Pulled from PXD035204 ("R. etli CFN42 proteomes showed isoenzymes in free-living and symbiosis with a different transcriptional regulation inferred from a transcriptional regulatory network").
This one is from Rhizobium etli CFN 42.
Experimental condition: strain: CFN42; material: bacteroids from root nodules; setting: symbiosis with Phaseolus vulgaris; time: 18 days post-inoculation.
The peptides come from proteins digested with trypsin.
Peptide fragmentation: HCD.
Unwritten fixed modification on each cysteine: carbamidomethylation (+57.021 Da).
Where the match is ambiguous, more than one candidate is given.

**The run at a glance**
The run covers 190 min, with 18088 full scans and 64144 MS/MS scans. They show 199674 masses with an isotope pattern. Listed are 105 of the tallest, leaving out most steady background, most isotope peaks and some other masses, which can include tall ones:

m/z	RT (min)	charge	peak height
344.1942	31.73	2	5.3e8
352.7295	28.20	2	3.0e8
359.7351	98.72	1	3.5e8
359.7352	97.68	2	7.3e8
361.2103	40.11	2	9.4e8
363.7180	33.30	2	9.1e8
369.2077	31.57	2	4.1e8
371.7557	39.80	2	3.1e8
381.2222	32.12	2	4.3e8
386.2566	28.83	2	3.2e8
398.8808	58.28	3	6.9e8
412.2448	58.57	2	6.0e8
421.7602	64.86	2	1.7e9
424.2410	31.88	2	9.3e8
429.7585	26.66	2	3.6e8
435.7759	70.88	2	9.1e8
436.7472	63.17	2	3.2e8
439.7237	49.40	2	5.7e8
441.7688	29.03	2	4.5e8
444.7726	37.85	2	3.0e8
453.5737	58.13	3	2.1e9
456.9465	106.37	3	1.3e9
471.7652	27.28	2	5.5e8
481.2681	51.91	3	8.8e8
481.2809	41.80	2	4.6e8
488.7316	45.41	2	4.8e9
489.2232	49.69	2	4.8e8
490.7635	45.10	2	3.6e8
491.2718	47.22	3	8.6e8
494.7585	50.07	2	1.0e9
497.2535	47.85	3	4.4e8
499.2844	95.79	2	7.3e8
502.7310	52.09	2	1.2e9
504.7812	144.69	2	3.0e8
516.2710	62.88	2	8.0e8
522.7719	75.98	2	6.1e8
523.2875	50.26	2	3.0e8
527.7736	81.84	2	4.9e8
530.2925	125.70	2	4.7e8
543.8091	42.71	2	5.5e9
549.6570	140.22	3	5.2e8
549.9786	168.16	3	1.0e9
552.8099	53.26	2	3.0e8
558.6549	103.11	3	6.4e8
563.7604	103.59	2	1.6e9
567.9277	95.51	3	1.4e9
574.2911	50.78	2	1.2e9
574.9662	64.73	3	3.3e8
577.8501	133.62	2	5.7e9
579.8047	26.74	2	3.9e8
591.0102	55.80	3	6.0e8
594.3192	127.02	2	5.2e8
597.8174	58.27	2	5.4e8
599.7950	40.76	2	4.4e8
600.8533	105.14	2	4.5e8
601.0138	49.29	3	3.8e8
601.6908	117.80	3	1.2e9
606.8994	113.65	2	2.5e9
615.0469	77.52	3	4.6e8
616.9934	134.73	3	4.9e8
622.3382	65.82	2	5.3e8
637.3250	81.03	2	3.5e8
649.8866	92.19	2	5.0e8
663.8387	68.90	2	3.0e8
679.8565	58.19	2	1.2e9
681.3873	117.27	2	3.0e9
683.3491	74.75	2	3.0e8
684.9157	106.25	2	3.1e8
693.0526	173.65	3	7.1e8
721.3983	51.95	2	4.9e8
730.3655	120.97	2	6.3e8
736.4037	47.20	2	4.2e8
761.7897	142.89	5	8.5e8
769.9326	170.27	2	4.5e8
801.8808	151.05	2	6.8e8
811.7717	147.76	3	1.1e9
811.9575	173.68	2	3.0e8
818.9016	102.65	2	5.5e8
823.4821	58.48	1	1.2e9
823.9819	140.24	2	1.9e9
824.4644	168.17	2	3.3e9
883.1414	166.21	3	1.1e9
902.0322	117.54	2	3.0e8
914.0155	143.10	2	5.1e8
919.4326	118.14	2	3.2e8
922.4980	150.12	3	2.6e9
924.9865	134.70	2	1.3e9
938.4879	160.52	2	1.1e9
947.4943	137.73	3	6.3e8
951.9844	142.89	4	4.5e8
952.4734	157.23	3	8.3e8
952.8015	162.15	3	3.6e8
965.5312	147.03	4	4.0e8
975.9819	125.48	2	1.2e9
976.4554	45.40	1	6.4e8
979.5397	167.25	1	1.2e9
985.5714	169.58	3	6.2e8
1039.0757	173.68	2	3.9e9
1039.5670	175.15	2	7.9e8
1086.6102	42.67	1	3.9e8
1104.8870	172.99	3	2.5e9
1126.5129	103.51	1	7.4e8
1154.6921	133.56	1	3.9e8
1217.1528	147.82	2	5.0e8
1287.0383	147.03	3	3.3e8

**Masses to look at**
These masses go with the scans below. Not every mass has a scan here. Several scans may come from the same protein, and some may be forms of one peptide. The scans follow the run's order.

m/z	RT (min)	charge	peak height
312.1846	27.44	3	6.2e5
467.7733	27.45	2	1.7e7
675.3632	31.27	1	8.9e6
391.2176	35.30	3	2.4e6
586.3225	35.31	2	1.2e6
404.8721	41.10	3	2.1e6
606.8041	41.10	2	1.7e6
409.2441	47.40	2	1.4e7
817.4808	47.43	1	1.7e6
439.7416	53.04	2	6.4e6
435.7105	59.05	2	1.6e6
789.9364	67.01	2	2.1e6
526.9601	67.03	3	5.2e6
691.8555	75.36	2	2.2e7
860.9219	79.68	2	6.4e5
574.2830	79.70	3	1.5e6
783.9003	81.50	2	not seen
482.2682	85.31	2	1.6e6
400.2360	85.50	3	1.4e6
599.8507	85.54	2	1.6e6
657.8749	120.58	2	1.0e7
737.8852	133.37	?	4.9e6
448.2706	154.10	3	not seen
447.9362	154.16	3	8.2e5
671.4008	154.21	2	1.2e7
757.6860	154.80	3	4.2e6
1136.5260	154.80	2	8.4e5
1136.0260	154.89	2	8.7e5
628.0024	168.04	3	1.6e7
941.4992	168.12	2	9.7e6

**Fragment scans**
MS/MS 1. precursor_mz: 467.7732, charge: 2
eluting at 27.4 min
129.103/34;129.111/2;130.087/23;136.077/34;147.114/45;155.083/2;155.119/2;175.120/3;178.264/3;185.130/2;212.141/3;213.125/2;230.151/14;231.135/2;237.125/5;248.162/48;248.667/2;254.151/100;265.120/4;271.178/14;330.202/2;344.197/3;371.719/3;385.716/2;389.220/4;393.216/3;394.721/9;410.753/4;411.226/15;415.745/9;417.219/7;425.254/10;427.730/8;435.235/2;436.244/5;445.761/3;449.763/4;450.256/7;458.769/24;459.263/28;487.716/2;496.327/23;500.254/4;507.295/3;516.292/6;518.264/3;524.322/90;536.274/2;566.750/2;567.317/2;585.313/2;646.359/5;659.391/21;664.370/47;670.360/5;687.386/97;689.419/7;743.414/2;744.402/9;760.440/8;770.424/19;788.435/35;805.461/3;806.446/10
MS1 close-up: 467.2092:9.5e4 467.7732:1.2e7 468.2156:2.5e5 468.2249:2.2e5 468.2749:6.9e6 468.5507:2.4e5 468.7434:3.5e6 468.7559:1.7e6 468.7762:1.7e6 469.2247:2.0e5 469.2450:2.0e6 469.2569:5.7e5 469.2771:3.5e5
Fragment annotation: y1 147.114; y8 806.446; b2 230.151; b3 393.216; b8 788.435; b8^2 394.721; y1-H2O 129.103; y1-NH3 130.087; b2-H2O 212.141; b2-NH3 213.125; b4-NH3^2 237.125; b8-H2O 770.424; b8-H2O^2 385.716; a8 760.440; precursor-H2O^2 458.769; precursor-NH3^2 459.263; Imm-Y 136.077
Sequence: KTYPAAVGK [probable]
Protein: IS630 family insertion sequence transposase domain-containing protein (NXC12_CH01107, A0AAN1BD53)

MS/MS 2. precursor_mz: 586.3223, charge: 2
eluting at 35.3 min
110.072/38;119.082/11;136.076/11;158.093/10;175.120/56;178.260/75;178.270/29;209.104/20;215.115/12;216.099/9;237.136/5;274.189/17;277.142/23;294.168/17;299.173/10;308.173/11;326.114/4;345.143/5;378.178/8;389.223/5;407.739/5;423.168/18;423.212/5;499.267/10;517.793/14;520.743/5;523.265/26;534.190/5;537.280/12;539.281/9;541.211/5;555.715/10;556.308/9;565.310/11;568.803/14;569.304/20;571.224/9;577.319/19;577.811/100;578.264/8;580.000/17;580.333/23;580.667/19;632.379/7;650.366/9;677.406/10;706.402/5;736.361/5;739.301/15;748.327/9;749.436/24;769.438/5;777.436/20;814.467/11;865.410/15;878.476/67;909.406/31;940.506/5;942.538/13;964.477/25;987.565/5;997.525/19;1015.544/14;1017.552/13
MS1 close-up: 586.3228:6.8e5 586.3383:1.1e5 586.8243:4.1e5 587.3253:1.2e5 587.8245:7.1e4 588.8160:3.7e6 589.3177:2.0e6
Fragment annotation: y1 175.120; y5 537.280; y6 650.366; y7 749.436; y8 878.476; y9^2 517.793; b2 294.168; b3 423.212; b6 706.402; b7 777.436; b7^2 389.223; b8 940.506; b9 997.525; b9^2 499.267; y1-NH3 158.093; y2-NH3 215.115; y3-NH3 378.178; y9-NH3 1017.552; b2-NH3 277.142; precursor-H2O^2 577.319; precursor-NH3^2 577.811; Imm-H 110.072; Imm-Y 136.076
Sequence: HREVIAAYGR [secure]
Protein: Hypothetical conserved protein (RHE_CH02538, Q2K773)

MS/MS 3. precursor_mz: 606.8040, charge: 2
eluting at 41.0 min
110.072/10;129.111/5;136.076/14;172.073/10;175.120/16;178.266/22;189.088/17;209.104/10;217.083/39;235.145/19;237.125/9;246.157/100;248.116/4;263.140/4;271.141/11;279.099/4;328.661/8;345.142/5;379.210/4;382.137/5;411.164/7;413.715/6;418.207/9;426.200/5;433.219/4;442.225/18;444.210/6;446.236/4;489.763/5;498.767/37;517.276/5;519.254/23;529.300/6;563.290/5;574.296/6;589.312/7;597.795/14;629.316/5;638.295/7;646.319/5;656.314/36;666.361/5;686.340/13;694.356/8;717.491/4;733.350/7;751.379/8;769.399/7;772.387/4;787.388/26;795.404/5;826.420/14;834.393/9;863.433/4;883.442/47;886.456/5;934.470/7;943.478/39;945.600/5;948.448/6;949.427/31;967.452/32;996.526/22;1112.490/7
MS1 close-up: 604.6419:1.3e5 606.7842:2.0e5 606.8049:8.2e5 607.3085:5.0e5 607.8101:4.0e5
Fragment annotation: y1 175.120; y2 246.157; y4 418.207; y5 519.254; y6 656.314; y6^2 328.661; y7 769.399; y8 826.420; y8^2 413.715; y9 883.442; y9^2 442.225; y10 996.526; y10^2 498.767; y11^2 563.290; b2 217.083; b5 444.210; b7 694.356; b8 795.404; b10 967.452; y9-H2O^2 433.219; y10-H2O^2 489.763; b5-H2O 426.200; a2 189.088; a7 666.361; precursor-H2O^2 597.795; internal TGDA 345.142; internal HTGD 411.164; Imm-H 110.072
Sequence: SELGGLHTGDAR [secure]
Protein: Sulfate adenylyltransferase subunit 1 (cysN, Q2KB49)

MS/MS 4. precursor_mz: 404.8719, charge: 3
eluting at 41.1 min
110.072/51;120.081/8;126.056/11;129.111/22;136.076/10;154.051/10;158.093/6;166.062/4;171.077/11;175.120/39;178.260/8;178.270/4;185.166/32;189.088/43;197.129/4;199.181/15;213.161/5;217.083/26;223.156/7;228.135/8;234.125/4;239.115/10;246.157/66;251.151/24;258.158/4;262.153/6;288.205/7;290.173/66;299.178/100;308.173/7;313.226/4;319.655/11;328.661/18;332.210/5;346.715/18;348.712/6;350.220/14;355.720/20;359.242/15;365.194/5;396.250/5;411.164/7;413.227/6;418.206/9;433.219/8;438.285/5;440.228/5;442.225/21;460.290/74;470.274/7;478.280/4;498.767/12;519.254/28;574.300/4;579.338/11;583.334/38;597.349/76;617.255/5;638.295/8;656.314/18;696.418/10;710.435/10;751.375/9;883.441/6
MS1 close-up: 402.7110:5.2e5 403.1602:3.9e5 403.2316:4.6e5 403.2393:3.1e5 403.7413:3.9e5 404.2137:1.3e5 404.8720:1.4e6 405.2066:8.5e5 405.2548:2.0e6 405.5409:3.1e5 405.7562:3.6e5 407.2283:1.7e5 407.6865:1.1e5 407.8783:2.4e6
The same neutral mass as scan 3, in a different charge state and at about the same time. Shared peaks include that scan's y2, y4, y5, y6, y6^2, y9, y9^2 and y10^2.
Fragment annotation: y1 175.120; y2 246.157; y4 418.206; y5 519.254; y6 656.314; y6^2 328.661; y9 883.441; y9^2 442.225; y10^2 498.767; b2 217.083; y1-NH3 158.093; y6-H2O^2 319.655; y9-H2O^2 433.219; a2 189.088; internal LGG 228.135; internal GLH 308.173; internal GGLH 365.194; internal HTGD 411.164; Imm-H 110.072
Sequence: SELGGLHTGDAR [secure]
Protein: Sulfate adenylyltransferase subunit 1 (cysN, Q2KB49)

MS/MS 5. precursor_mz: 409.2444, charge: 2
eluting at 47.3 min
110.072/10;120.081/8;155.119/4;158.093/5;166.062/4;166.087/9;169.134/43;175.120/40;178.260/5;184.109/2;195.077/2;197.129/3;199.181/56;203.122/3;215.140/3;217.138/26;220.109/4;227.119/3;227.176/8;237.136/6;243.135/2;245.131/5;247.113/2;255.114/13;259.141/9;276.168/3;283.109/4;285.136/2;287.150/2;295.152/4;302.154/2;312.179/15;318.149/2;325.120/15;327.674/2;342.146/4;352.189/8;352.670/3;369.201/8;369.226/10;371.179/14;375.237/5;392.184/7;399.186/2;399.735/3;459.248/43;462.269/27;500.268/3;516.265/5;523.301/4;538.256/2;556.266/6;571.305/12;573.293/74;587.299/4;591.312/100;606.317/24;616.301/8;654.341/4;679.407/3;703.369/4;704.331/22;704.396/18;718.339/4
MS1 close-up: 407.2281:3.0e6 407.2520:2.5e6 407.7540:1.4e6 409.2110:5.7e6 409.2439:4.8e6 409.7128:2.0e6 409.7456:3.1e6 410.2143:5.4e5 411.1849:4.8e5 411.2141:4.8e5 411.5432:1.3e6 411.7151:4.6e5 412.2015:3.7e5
Fragment annotation: y1 175.120; y2 276.168; y3 375.237; y4 462.269; y5 591.312; y6 704.396; b2 227.176; y1-NH3 158.093; y2-NH3 259.141; a2 199.181; internal IE-CO 215.140; internal IE 243.135
Sequence: LIESVTR [secure]
Protein: Glucosamine--fructose-6-phosphate aminotransferase protein (glmS2, Q2K306)
Likely interfering peptide: VM(+15.99)AMPPR, 2+, precursor 409.21. Ions: b2 247.113; b3 318.149; y3 369.226; y4 500.268; y5 571.305; y6 718.339

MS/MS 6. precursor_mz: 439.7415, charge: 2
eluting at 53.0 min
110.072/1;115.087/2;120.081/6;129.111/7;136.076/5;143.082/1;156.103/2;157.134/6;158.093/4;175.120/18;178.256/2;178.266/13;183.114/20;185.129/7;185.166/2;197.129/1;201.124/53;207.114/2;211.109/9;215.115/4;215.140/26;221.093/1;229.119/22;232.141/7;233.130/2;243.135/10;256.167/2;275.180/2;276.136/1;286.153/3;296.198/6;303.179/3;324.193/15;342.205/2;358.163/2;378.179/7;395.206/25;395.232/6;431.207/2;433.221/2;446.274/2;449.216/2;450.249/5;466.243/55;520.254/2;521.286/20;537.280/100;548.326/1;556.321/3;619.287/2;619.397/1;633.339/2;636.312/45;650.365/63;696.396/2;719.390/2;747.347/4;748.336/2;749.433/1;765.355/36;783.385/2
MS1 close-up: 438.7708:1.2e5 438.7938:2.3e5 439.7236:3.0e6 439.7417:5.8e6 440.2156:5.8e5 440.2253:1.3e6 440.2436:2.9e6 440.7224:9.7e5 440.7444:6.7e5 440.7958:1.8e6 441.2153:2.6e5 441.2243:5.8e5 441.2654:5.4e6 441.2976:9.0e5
Against scan 2, the neutral mass is about 293.16 Da lighter. Shared peaks include scan 2's y1, y5, y6 and y7.
Fragment annotation: y1 175.120; y2 232.141; y3 395.206; y4 466.243; y5 537.280; y6 650.365; y7 749.433; b2 229.119; b3 342.205; y1-NH3 158.093; y2-NH3 215.115; y3-NH3 378.179; y4-NH3 449.216; y5-NH3 520.254; y6-NH3 633.339; b2-H2O 211.109; b3-H2O 324.193; b4-H2O 395.232; a2 201.124; internal AA-CO 115.087; internal AA 143.082; internal IA-CO 157.134; internal IA 185.129; internal YG 221.093; internal IAA 256.167; Imm-Y 136.076
Sequence: EVIAAYGR [secure]
Protein: Hypothetical conserved protein (RHE_CH02538, Q2K773)
Likely interfering peptide: IEDAFQR, 2+, precursor 439.72. Ions: b2 243.135; y2 303.179; b3 358.163; y3 450.249; y4 521.286; y5 636.312; y6 765.355

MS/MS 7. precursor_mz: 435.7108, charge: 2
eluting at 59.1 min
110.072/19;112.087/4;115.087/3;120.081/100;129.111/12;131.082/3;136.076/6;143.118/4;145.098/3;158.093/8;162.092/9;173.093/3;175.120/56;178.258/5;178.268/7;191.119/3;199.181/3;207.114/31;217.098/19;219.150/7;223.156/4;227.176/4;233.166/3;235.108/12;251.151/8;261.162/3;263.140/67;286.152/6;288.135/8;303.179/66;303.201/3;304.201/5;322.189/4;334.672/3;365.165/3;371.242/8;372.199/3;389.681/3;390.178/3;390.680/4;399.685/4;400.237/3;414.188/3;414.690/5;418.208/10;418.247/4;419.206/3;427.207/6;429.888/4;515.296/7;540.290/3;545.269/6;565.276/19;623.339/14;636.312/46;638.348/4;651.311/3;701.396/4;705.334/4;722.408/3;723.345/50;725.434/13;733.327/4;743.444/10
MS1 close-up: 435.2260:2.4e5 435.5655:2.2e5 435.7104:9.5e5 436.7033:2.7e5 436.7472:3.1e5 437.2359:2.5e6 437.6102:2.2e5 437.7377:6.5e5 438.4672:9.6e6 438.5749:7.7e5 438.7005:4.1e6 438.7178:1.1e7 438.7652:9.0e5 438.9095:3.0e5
Fragment annotation: y1 175.120; y2 303.179; y3 418.208; y4 565.276; y5 636.312; y6 723.345; b2 235.108; y1-NH3 158.093; y2-NH3 286.152; y6-H2O 705.334; b2-H2O 217.098; b3-H2O 288.135; a2 207.114; Imm-R-NH3 112.087; Imm-F 120.081
Sequence: FSAFDQR [secure]
Protein: Membrane fusion protein (MFP) family protein (prsE, Q2K594)

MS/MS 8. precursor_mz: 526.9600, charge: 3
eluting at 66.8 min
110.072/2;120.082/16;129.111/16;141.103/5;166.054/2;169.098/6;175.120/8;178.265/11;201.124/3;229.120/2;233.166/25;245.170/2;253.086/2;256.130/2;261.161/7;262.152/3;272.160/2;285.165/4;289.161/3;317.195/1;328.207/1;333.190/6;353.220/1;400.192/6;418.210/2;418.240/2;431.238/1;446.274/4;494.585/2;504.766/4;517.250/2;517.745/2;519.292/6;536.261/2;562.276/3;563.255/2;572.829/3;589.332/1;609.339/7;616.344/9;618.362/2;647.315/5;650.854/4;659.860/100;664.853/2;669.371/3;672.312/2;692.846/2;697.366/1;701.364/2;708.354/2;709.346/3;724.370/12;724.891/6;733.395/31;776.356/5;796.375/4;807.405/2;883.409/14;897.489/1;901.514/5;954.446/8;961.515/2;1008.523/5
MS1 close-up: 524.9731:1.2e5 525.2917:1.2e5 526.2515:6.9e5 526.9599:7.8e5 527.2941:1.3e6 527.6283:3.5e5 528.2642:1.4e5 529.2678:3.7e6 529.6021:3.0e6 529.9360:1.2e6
Fragment annotation: y1 175.120; y3 317.195; y4 418.240; y5 519.292; y6 618.362; y9 901.514; y11^2 572.829; y12^2 616.344; y13^2 659.860; y14^2 733.395; b2 261.161; b9 961.515; y13-H2O^2 650.854; a2 233.166; internal VT 201.124; internal SSSR 418.210; Imm-F 120.082
Sequence: LFSSSRPSVVTTAAR [secure]
Protein: Glucosamine--fructose-6-phosphate aminotransferase protein (glmS2, Q2K306)

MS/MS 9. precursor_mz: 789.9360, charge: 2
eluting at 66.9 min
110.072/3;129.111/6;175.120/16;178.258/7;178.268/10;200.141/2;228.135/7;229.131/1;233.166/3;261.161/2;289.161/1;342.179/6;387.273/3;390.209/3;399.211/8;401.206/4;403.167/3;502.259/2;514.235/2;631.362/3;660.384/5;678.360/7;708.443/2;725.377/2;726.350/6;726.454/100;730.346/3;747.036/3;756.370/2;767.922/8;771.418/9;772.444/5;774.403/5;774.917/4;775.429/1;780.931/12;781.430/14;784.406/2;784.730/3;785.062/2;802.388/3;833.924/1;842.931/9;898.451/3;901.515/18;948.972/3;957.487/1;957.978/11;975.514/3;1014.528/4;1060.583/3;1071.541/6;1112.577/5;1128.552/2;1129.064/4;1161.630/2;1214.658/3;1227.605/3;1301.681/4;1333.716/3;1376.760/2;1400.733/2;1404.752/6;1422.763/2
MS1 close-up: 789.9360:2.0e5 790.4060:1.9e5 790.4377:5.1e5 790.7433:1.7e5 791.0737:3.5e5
The same neutral mass as scan 8, at another charge and at about the same time. Shared peaks include scan 8's b2, y1 and y9.
Fragment annotation: y1 175.120; y9 901.515; b2 261.161; b6 678.360; b10 1060.583; b11 1161.630; b13 1333.716; b14 1404.752; y2-NH3 229.131; y5-NH3 502.259; y12-NH3 1214.658; y13-NH3 1301.681; a2 233.166; a14 1376.760; precursor-H2O^2 780.931; precursor-NH3^2 781.430
Sequence: LFSSSRPSVVTTAAR [probable]
Protein: Glucosamine--fructose-6-phosphate aminotransferase protein (glmS2, Q2K306)

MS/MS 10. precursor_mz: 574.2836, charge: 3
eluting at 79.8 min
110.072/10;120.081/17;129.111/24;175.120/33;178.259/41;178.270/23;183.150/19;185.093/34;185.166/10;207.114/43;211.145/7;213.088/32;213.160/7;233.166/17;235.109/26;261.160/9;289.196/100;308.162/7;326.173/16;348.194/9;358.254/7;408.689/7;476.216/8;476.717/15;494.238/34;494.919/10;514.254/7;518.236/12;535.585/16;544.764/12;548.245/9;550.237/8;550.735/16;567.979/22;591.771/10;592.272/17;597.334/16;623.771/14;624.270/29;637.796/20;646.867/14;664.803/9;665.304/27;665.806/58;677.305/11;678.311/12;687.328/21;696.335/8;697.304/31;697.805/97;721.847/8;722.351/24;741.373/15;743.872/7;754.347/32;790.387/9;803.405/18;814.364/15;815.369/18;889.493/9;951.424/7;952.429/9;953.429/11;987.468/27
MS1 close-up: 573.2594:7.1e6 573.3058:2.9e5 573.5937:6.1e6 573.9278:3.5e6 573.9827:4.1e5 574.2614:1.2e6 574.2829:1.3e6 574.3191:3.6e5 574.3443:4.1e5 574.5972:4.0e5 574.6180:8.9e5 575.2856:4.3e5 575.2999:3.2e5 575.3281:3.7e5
Fragment annotation: y1 175.120; y5 696.335; y8 987.468; y8^2 494.238; y9^2 544.764; y11^2 637.796; y12^2 687.328; y13^2 743.872; b2 235.109; b3 348.194; y6-NH3^2 408.689; a2 207.114; Imm-H 110.072; Imm-F 120.081
Sequence: SFIVADTPGHEQYTR [secure]
Protein: Sulfate adenylyltransferase subunit 1 (cysN, Q2KB49)
Likely interfering peptide: DPIFFM(+15.99)HHCNIDR, 3+, precursor 573.26. Ions: b2 213.088; b3 326.173; y5 677.305; y6 814.364; y7 951.424

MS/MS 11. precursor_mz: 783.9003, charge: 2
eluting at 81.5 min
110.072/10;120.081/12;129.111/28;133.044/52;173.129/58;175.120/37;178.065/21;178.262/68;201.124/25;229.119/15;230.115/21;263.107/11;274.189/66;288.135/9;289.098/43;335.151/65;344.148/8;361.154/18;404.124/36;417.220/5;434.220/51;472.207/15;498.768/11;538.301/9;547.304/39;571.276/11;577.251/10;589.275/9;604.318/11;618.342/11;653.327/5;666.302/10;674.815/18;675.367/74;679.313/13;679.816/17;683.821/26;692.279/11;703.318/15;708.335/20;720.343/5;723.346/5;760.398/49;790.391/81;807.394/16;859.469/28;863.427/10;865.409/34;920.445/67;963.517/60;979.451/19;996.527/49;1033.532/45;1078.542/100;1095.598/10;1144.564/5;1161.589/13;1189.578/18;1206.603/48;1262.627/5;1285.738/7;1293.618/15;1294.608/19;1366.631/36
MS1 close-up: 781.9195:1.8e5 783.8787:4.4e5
Fragment annotation: y1 175.120; y2 274.189; y7 760.398; y8 859.469; y9 996.527; y9^2 498.768; y10 1095.598; b2 229.119; b3 344.148; b4 472.207; b5 571.276; b6 708.335; b12 1293.618; a2 201.124; Imm-H 110.072
Sequence: DIDQVHVGQSVDVR [secure]
Protein: Membrane fusion protein (MFP) family protein (prsE, Q2K594)

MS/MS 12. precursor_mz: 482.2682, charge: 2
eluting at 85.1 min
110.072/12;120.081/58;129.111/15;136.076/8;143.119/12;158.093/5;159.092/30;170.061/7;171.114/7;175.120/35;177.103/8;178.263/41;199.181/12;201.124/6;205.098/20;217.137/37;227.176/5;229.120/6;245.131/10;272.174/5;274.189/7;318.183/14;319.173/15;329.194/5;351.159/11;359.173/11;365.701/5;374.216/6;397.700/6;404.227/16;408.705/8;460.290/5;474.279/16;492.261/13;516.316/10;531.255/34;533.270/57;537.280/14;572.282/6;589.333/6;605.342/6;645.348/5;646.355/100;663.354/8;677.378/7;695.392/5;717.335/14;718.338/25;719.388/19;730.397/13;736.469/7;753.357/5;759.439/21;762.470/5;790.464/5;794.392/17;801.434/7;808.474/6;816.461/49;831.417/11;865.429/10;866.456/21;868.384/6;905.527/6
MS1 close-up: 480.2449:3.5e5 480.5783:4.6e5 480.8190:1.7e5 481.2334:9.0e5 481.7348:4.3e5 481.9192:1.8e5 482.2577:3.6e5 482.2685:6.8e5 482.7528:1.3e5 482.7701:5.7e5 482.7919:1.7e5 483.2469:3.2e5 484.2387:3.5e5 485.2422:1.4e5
Fragment annotation: y1 175.120; y3 404.227; y4 533.270; y5 646.355; y6 759.439; y7 816.461; b2 205.098; b3 318.183; y1-NH3 158.093; a2 177.103; Imm-F 120.081
Sequence: FGILEQTR [secure]
Protein: Sulfate adenylyltransferase subunit 1 (cysN, Q2KB49)

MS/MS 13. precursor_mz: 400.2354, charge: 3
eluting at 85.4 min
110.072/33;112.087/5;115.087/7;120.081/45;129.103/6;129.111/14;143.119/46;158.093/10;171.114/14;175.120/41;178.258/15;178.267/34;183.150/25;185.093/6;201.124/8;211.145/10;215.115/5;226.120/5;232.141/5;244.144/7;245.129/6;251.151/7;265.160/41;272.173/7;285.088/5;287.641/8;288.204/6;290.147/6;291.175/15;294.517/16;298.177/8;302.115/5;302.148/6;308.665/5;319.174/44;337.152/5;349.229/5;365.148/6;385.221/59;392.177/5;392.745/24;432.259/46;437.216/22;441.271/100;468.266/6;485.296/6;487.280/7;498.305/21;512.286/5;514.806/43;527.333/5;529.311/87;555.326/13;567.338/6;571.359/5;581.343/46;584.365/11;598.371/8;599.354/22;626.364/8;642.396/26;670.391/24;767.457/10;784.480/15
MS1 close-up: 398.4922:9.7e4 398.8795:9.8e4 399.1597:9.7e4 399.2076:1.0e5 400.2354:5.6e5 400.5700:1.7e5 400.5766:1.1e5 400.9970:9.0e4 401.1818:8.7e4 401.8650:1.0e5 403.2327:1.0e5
Fragment annotation: y1 175.120; y2 232.141; y3 319.174; y4 432.259; y5 529.311; y5^2 265.160; b3 385.221; b4 498.305; b5 599.354; b6 670.391; y1-NH3 158.093; y2-NH3 215.115; y3-NH3 302.148; y5-NH3 512.286; b5-H2O 581.343; b5-H2O^2 291.175; a5 571.359; a6 642.396; internal PL-CO 183.150; internal LS 201.124; internal PL 211.145; internal PLS 298.177; Imm-R-NH3 112.087
Sequence: RLDITAPLSGR [secure]
Protein: Membrane fusion protein (MFP) family protein (prsE, Q2K594)

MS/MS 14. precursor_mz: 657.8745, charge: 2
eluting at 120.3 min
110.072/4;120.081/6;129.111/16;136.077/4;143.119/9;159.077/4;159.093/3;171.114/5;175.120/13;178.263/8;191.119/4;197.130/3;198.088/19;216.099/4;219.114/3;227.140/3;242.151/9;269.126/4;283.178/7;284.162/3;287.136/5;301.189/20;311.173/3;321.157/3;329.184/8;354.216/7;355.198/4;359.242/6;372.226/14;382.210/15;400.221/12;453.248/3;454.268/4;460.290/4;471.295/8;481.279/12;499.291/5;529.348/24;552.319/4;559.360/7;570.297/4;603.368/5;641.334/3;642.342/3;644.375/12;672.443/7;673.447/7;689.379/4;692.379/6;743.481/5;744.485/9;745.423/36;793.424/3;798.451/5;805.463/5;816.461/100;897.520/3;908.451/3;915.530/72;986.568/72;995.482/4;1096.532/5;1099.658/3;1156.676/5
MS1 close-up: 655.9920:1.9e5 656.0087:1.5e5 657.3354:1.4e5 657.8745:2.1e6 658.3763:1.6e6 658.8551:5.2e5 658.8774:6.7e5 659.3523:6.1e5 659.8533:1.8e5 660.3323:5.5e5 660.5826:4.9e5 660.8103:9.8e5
Fragment annotation: y1 175.120; y3 359.242; y5 529.348; y6 644.375; y7 745.423; y8 816.461; y9 915.530; y10 986.568; y11 1099.658; y12 1156.676; b2 159.077; b3 216.099; b4 329.184; b5 400.221; b6 499.291; y8-H2O 798.451; y9-H2O 897.520; b3-H2O 198.088; b4-H2O 311.173; b5-H2O 382.210; b6-H2O 481.279; b7-H2O 552.319; a4 301.189; a5 372.226; a6 471.295; internal GL-CO 143.119; internal GL 171.114; internal GLA 242.151
Sequence: GTGLAVATDGLALR [secure]
Protein: Hypothetical conserved protein (RHE_CH02538, Q2K773)

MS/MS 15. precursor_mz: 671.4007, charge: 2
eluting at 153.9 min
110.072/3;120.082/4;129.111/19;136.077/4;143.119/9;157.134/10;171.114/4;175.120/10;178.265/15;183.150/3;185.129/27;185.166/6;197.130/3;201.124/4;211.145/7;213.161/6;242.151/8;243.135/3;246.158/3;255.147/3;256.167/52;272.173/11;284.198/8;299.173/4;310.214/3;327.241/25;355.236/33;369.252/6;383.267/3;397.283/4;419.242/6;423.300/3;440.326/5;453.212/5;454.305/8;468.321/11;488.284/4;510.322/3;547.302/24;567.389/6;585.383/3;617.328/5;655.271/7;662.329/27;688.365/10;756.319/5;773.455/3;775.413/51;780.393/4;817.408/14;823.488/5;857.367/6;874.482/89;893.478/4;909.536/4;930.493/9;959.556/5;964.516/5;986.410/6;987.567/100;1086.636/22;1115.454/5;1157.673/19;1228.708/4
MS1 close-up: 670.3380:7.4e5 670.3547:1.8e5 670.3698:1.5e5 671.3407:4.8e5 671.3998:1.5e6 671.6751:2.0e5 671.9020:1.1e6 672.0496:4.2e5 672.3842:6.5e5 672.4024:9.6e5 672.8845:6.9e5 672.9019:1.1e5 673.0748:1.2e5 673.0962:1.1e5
Fragment annotation: y1 175.120; y2 272.173; y3 419.242; y4 547.302; y5 662.329; y6 775.413; y7 874.482; y8 987.567; y9 1086.636; y10 1157.673; y11 1228.708; b2 185.129; b3 256.167; b4 355.236; b5 468.321; b6 567.389; y2-NH3 255.147; a2 157.134; a4 327.241; a5 440.326; internal AV-CO 143.119; internal AV 171.114; internal VI-CO 185.166; internal VI 213.161; internal AAV 242.151; internal AVI 284.198; internal AVIV 383.267; Imm-F 120.082
Sequence: LAAVIVLDQFPR [secure]
Protein: Hypothetical conserved protein (RHE_CH02538, Q2K773)

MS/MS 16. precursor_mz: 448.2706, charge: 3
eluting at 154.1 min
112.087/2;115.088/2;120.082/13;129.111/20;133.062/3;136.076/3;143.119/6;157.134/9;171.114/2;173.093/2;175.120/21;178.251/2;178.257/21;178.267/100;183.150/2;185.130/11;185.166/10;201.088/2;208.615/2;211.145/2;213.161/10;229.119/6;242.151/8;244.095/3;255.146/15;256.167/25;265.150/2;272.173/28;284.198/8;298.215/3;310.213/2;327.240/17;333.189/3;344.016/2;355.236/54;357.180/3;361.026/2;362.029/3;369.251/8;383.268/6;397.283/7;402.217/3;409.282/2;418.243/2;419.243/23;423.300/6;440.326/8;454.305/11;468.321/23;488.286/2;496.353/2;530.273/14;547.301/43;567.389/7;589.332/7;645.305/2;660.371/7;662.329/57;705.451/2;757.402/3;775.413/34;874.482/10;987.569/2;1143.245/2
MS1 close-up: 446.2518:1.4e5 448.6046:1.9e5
Fragment annotation: y1 175.120; y2 272.173; y3 419.243; y4 547.301; y5 662.329; y6 775.413; y7 874.482; y8 987.569; b2 185.130; b3 256.167; b4 355.236; b5 468.321; b6 567.389; y2-NH3 255.146; y3-NH3 402.217; y4-NH3 530.273; y5-NH3 645.305; y6-H2O 757.402; a2 157.134; a4 327.240; a5 440.326; internal AV-CO 143.119; internal AV 171.114; internal VI-CO 185.166; internal VI 213.161; internal LD 229.119; internal AAV 242.151; internal DQ 244.095; internal AVI 284.198; internal LDQ 357.180; internal AVIV 383.268; Imm-R-NH3 112.087; Imm-F 120.082
Sequence: LAAVIVLDQFPR at M+1 [secure]
Protein: Hypothetical conserved protein (RHE_CH02538, Q2K773)

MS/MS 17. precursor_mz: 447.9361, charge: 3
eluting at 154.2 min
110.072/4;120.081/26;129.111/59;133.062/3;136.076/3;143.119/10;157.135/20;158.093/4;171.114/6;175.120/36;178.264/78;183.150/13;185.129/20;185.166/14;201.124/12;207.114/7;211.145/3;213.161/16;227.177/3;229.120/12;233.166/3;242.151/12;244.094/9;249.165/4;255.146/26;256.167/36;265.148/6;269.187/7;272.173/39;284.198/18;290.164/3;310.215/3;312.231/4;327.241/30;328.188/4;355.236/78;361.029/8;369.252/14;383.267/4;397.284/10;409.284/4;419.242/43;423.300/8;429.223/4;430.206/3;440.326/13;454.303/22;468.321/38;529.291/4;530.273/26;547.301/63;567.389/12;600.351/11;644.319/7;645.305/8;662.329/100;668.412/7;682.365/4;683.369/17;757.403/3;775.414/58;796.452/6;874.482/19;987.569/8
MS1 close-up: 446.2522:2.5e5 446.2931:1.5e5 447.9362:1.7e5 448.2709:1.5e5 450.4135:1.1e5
The same neutral mass as scan 15, at another charge and at about the same time. Shared peaks include that scan's y1, y2, y3, y4, y5, y6, y7 and y8.
Fragment annotation: y1 175.120; y2 272.173; y3 419.242; y4 547.301; y5 662.329; y6 775.414; y7 874.482; y8 987.569; b2 185.129; b3 256.167; b4 355.236; b5 468.321; b6 567.389; y1-NH3 158.093; y2-NH3 255.146; y4-H2O 529.291; y4-NH3 530.273; y5-H2O 644.319; y5-NH3 645.305; y6-H2O 757.403; a2 157.135; a4 327.241; a5 440.326; internal AV-CO 143.119; internal AV 171.114; internal VI-CO 185.166; internal LD-CO 201.124; internal VI 213.161; internal LD 229.120; internal AAV 242.151; internal DQ 244.094; internal AVI 284.198; internal VIV 312.231; internal VLD 328.188; internal AVIV 383.267; Imm-F 120.081
Sequence: LAAVIVLDQFPR [secure]
Protein: Hypothetical conserved protein (RHE_CH02538, Q2K773)

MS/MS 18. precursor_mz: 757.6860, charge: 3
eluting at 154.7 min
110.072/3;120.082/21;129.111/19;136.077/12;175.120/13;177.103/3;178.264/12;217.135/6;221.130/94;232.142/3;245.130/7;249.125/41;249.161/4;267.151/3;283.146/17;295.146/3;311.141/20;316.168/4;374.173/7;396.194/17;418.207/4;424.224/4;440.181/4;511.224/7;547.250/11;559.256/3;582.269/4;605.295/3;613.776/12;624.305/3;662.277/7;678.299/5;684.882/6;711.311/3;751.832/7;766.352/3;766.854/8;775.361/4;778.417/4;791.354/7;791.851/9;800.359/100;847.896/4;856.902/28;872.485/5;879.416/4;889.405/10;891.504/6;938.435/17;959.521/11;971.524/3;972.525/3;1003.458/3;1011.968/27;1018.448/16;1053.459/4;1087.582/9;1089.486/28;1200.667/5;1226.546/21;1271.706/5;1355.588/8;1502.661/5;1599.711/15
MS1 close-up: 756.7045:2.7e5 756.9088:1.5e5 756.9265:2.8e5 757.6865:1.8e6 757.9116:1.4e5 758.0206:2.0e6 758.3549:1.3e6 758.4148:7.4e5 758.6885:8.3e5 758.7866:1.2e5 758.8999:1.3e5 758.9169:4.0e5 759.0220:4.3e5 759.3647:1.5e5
Fragment annotation: y1 175.120; y3 418.207; y4 547.250; y5 662.277; y6 775.361; y7 889.405; y8 1018.448; y9 1089.486; y10 1226.546; y10^2 613.776; y11 1355.588; y11^2 678.299; y12 1502.661; y12^2 751.832; y13 1599.711; y13^2 800.359; y14^2 856.902; y15^2 938.435; y16^2 1011.968; b2 249.125; b3 396.194; b4 559.256; y13-H2O^2 791.354; y13-NH3^2 791.851; y14-H2O^2 847.896; y16-NH3^2 1003.458; a2 221.130; internal PF-CO 217.135; internal PF 245.130; internal FF-CO 267.151; internal FY-CO 283.146; internal FF 295.146; internal FY 311.141; internal PFE 374.173; internal FYL 424.224; internal PFEHA 582.269; internal PFEHAE 711.311; Imm-H 110.072; Imm-F 120.082; Imm-Y 136.077
Sequence: TFFYLPFEHAENLDEQDR [secure]
Protein: Hypothetical conserved protein (RHE_CH02538, Q2K773)

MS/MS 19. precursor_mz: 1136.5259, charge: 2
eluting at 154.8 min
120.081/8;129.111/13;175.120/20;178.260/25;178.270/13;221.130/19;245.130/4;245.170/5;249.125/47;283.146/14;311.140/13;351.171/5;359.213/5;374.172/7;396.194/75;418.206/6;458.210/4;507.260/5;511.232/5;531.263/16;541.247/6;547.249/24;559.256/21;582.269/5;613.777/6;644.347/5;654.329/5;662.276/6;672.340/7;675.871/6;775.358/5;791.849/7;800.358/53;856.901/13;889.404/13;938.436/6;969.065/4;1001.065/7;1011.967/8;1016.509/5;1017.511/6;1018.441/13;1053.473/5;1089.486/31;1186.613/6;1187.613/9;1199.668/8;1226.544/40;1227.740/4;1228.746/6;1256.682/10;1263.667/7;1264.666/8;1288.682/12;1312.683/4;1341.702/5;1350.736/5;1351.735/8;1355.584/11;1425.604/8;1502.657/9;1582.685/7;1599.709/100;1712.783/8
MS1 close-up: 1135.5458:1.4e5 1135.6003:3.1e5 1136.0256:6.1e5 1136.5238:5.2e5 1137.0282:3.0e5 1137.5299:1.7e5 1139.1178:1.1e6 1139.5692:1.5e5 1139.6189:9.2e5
Fragment annotation: y1 175.120; y3 418.206; y4 547.249; y5 662.276; y6 775.358; y7 889.404; y8 1018.441; y9 1089.486; y10 1226.544; y10^2 613.777; y11 1355.584; y12 1502.657; y13 1599.709; y13^2 800.358; y14 1712.783; y14^2 856.901; y15^2 938.436; y16^2 1011.967; b2 249.125; b3 396.194; b4 559.256; b5 672.340; y13-NH3 1582.685; y13-NH3^2 791.849; b4-H2O 541.247; b5-H2O 654.329; a2 221.130; a4 531.263; a5 644.347; internal PF 245.130; internal FY-CO 283.146; internal FY 311.140; internal PFE 374.172; internal FFY 458.210; internal PFEH 511.232; internal PFEHA 582.269; Imm-F 120.081
Sequence: TFFYLPFEHAENLDEQDR at M+1 [secure]
Protein: Hypothetical conserved protein (RHE_CH02538, Q2K773)

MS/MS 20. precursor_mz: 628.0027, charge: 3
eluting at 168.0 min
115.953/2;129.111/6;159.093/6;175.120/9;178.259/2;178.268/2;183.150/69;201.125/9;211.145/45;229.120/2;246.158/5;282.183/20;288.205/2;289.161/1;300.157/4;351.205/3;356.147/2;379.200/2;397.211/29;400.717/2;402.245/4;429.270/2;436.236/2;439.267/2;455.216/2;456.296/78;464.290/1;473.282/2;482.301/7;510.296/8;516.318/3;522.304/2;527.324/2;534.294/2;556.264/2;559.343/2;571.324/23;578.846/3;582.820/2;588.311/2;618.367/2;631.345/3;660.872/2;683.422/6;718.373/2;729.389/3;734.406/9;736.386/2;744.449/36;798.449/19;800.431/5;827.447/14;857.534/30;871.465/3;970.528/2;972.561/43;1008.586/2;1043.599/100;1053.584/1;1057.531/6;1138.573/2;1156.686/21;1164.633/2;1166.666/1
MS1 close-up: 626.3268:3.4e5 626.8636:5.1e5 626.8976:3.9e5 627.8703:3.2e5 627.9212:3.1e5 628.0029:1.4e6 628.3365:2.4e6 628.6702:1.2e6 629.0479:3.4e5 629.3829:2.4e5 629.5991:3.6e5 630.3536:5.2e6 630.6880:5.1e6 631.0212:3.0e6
Fragment annotation: y1 175.120; y2 288.205; y4 516.318; y5 631.345; y8 970.528; y9^2 534.294; y10 1164.633; y10^2 582.820; y11^2 660.872; y12^2 734.406; y13^2 827.447; b2 229.120; b5 718.373; b9 1138.573; a2 201.125; Imm-W 159.093
Sequence: DLWFRPPPELDVEIR [probable]
Protein: Hypothetical conserved protein (RHE_CH02538, Q2K773)

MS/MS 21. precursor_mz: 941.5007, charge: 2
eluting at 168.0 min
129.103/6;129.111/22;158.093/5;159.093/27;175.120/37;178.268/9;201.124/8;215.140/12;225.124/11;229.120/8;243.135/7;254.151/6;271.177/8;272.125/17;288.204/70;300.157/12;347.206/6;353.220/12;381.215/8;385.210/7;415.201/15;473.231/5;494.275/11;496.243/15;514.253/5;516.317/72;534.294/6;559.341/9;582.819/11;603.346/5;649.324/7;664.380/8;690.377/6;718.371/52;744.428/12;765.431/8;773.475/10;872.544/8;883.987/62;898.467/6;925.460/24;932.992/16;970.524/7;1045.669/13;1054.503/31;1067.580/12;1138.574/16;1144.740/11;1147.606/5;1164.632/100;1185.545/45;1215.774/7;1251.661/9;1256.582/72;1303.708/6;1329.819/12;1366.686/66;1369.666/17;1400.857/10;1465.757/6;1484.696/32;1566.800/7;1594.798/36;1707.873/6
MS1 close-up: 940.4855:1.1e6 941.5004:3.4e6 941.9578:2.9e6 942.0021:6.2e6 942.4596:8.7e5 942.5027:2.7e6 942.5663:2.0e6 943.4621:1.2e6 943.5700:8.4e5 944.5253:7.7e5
Same neutral mass as scan 20, at another charge and at about the same time. Shared peaks include scan 20's b9, y1, y2, y4, y8, y9^2, y10 and y10^2.
Fragment annotation: y1 175.120; y2 288.204; y4 516.317; y6 744.428; y8 970.524; y9 1067.580; y9^2 534.294; y10 1164.632; y10^2 582.819; y14^2 883.987; b2 229.120; b3 415.201; b5 718.371; b9 1138.574; b10 1251.661; b11 1366.686; b12 1465.757; b13 1594.798; b14 1707.873; y1-NH3 158.093; y2-NH3 271.177; y10-NH3 1147.606; y11-NH3 1303.708; a2 201.124; a5 690.377; a13 1566.800; precursor-NH3^2 932.992; internal LWFR 603.346; internal PPPELD 649.324; Imm-W 159.093
Sequence: DLWFRPPPELDVEIR [secure]
Protein: Hypothetical conserved protein (RHE_CH02538, Q2K773)
Likely interfering peptide: ELGVDIAMECTGIFTAR, 2+, precursor 941.96. Ions: b2 243.135; b3 300.157; y3 347.206; y4 494.275; b5 514.253; y6 664.380; y7 765.431; y8 925.460; y9 1054.503; y10 1185.545; y11 1256.582; y12 1369.666; y13 1484.696

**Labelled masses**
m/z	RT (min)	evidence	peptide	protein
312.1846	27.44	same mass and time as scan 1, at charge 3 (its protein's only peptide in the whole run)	KTYPAAVGK	IS630 family insertion sequence transposase domain-containing protein (A0AAN1BD53) (rests on one peptide)
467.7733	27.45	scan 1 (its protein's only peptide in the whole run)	KTYPAAVGK	IS630 family insertion sequence transposase domain-containing protein (A0AAN1BD53) (rests on one peptide)
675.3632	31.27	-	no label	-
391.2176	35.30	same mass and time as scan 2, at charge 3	HREVIAAYGR	Hypothetical conserved protein (Q2K773)
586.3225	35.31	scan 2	HREVIAAYGR	Hypothetical conserved protein (Q2K773)
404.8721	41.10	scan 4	SELGGLHTGDAR	cysN
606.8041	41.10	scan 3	SELGGLHTGDAR	cysN
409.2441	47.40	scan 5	LIESVTR	glmS2
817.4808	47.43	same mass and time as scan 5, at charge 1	LIESVTR	glmS2
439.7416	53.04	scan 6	EVIAAYGR	Hypothetical conserved protein (Q2K773)
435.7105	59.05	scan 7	FSAFDQR	prsE
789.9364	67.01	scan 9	LFSSSRPSVVTTAAR	glmS2
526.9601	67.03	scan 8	LFSSSRPSVVTTAAR	glmS2
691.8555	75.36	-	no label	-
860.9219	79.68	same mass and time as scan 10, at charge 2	SFIVADTPGHEQYTR	cysN
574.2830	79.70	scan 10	SFIVADTPGHEQYTR	cysN
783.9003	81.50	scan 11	DIDQVHVGQSVDVR	prsE
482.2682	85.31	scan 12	FGILEQTR	cysN
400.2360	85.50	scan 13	RLDITAPLSGR	prsE
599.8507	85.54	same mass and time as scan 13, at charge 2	RLDITAPLSGR	prsE
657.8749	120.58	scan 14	GTGLAVATDGLALR	Hypothetical conserved protein (Q2K773)
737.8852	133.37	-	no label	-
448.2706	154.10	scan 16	LAAVIVLDQFPR at M+1	Hypothetical conserved protein (Q2K773)
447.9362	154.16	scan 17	LAAVIVLDQFPR	Hypothetical conserved protein (Q2K773)
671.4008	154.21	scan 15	LAAVIVLDQFPR	Hypothetical conserved protein (Q2K773)
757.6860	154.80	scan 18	TFFYLPFEHAENLDEQDR	Hypothetical conserved protein (Q2K773)
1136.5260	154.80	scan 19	TFFYLPFEHAENLDEQDR at M+1	Hypothetical conserved protein (Q2K773)
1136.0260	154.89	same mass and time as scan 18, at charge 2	TFFYLPFEHAENLDEQDR	Hypothetical conserved protein (Q2K773)
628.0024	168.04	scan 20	DLWFRPPPELDVEIR	Hypothetical conserved protein (Q2K773)
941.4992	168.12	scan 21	DLWFRPPPELDVEIR	Hypothetical conserved protein (Q2K773)

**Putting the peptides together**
- Scans 2, 6, 14, 15, 16, 17, 18, 19, 20 and 21: 6 peptides of Hypothetical conserved protein (RHE_CH02538, Q2K773). These scans cover residues 21-35, 61-72, 77-90, 110-127 and 147-156 of its 183 residues.
- Scans 3, 4, 10 and 12: 3 peptides of Sulfate adenylyltransferase subunit 1 (cysN, Q2KB49). These scans cover residues 111-125, 145-152 and 440-451 of its 498 residues.
- Scans 5, 8 and 9: 2 peptides of Glucosamine--fructose-6-phosphate aminotransferase protein (glmS2, Q2K306). These scans cover residues 36-50 and 318-324 of its 343 residues.
- Scans 7, 11 and 13: 3 peptides of Membrane fusion protein (MFP) family protein (prsE, Q2K594). These scans cover residues 284-294 and 333-353 of its 435 residues.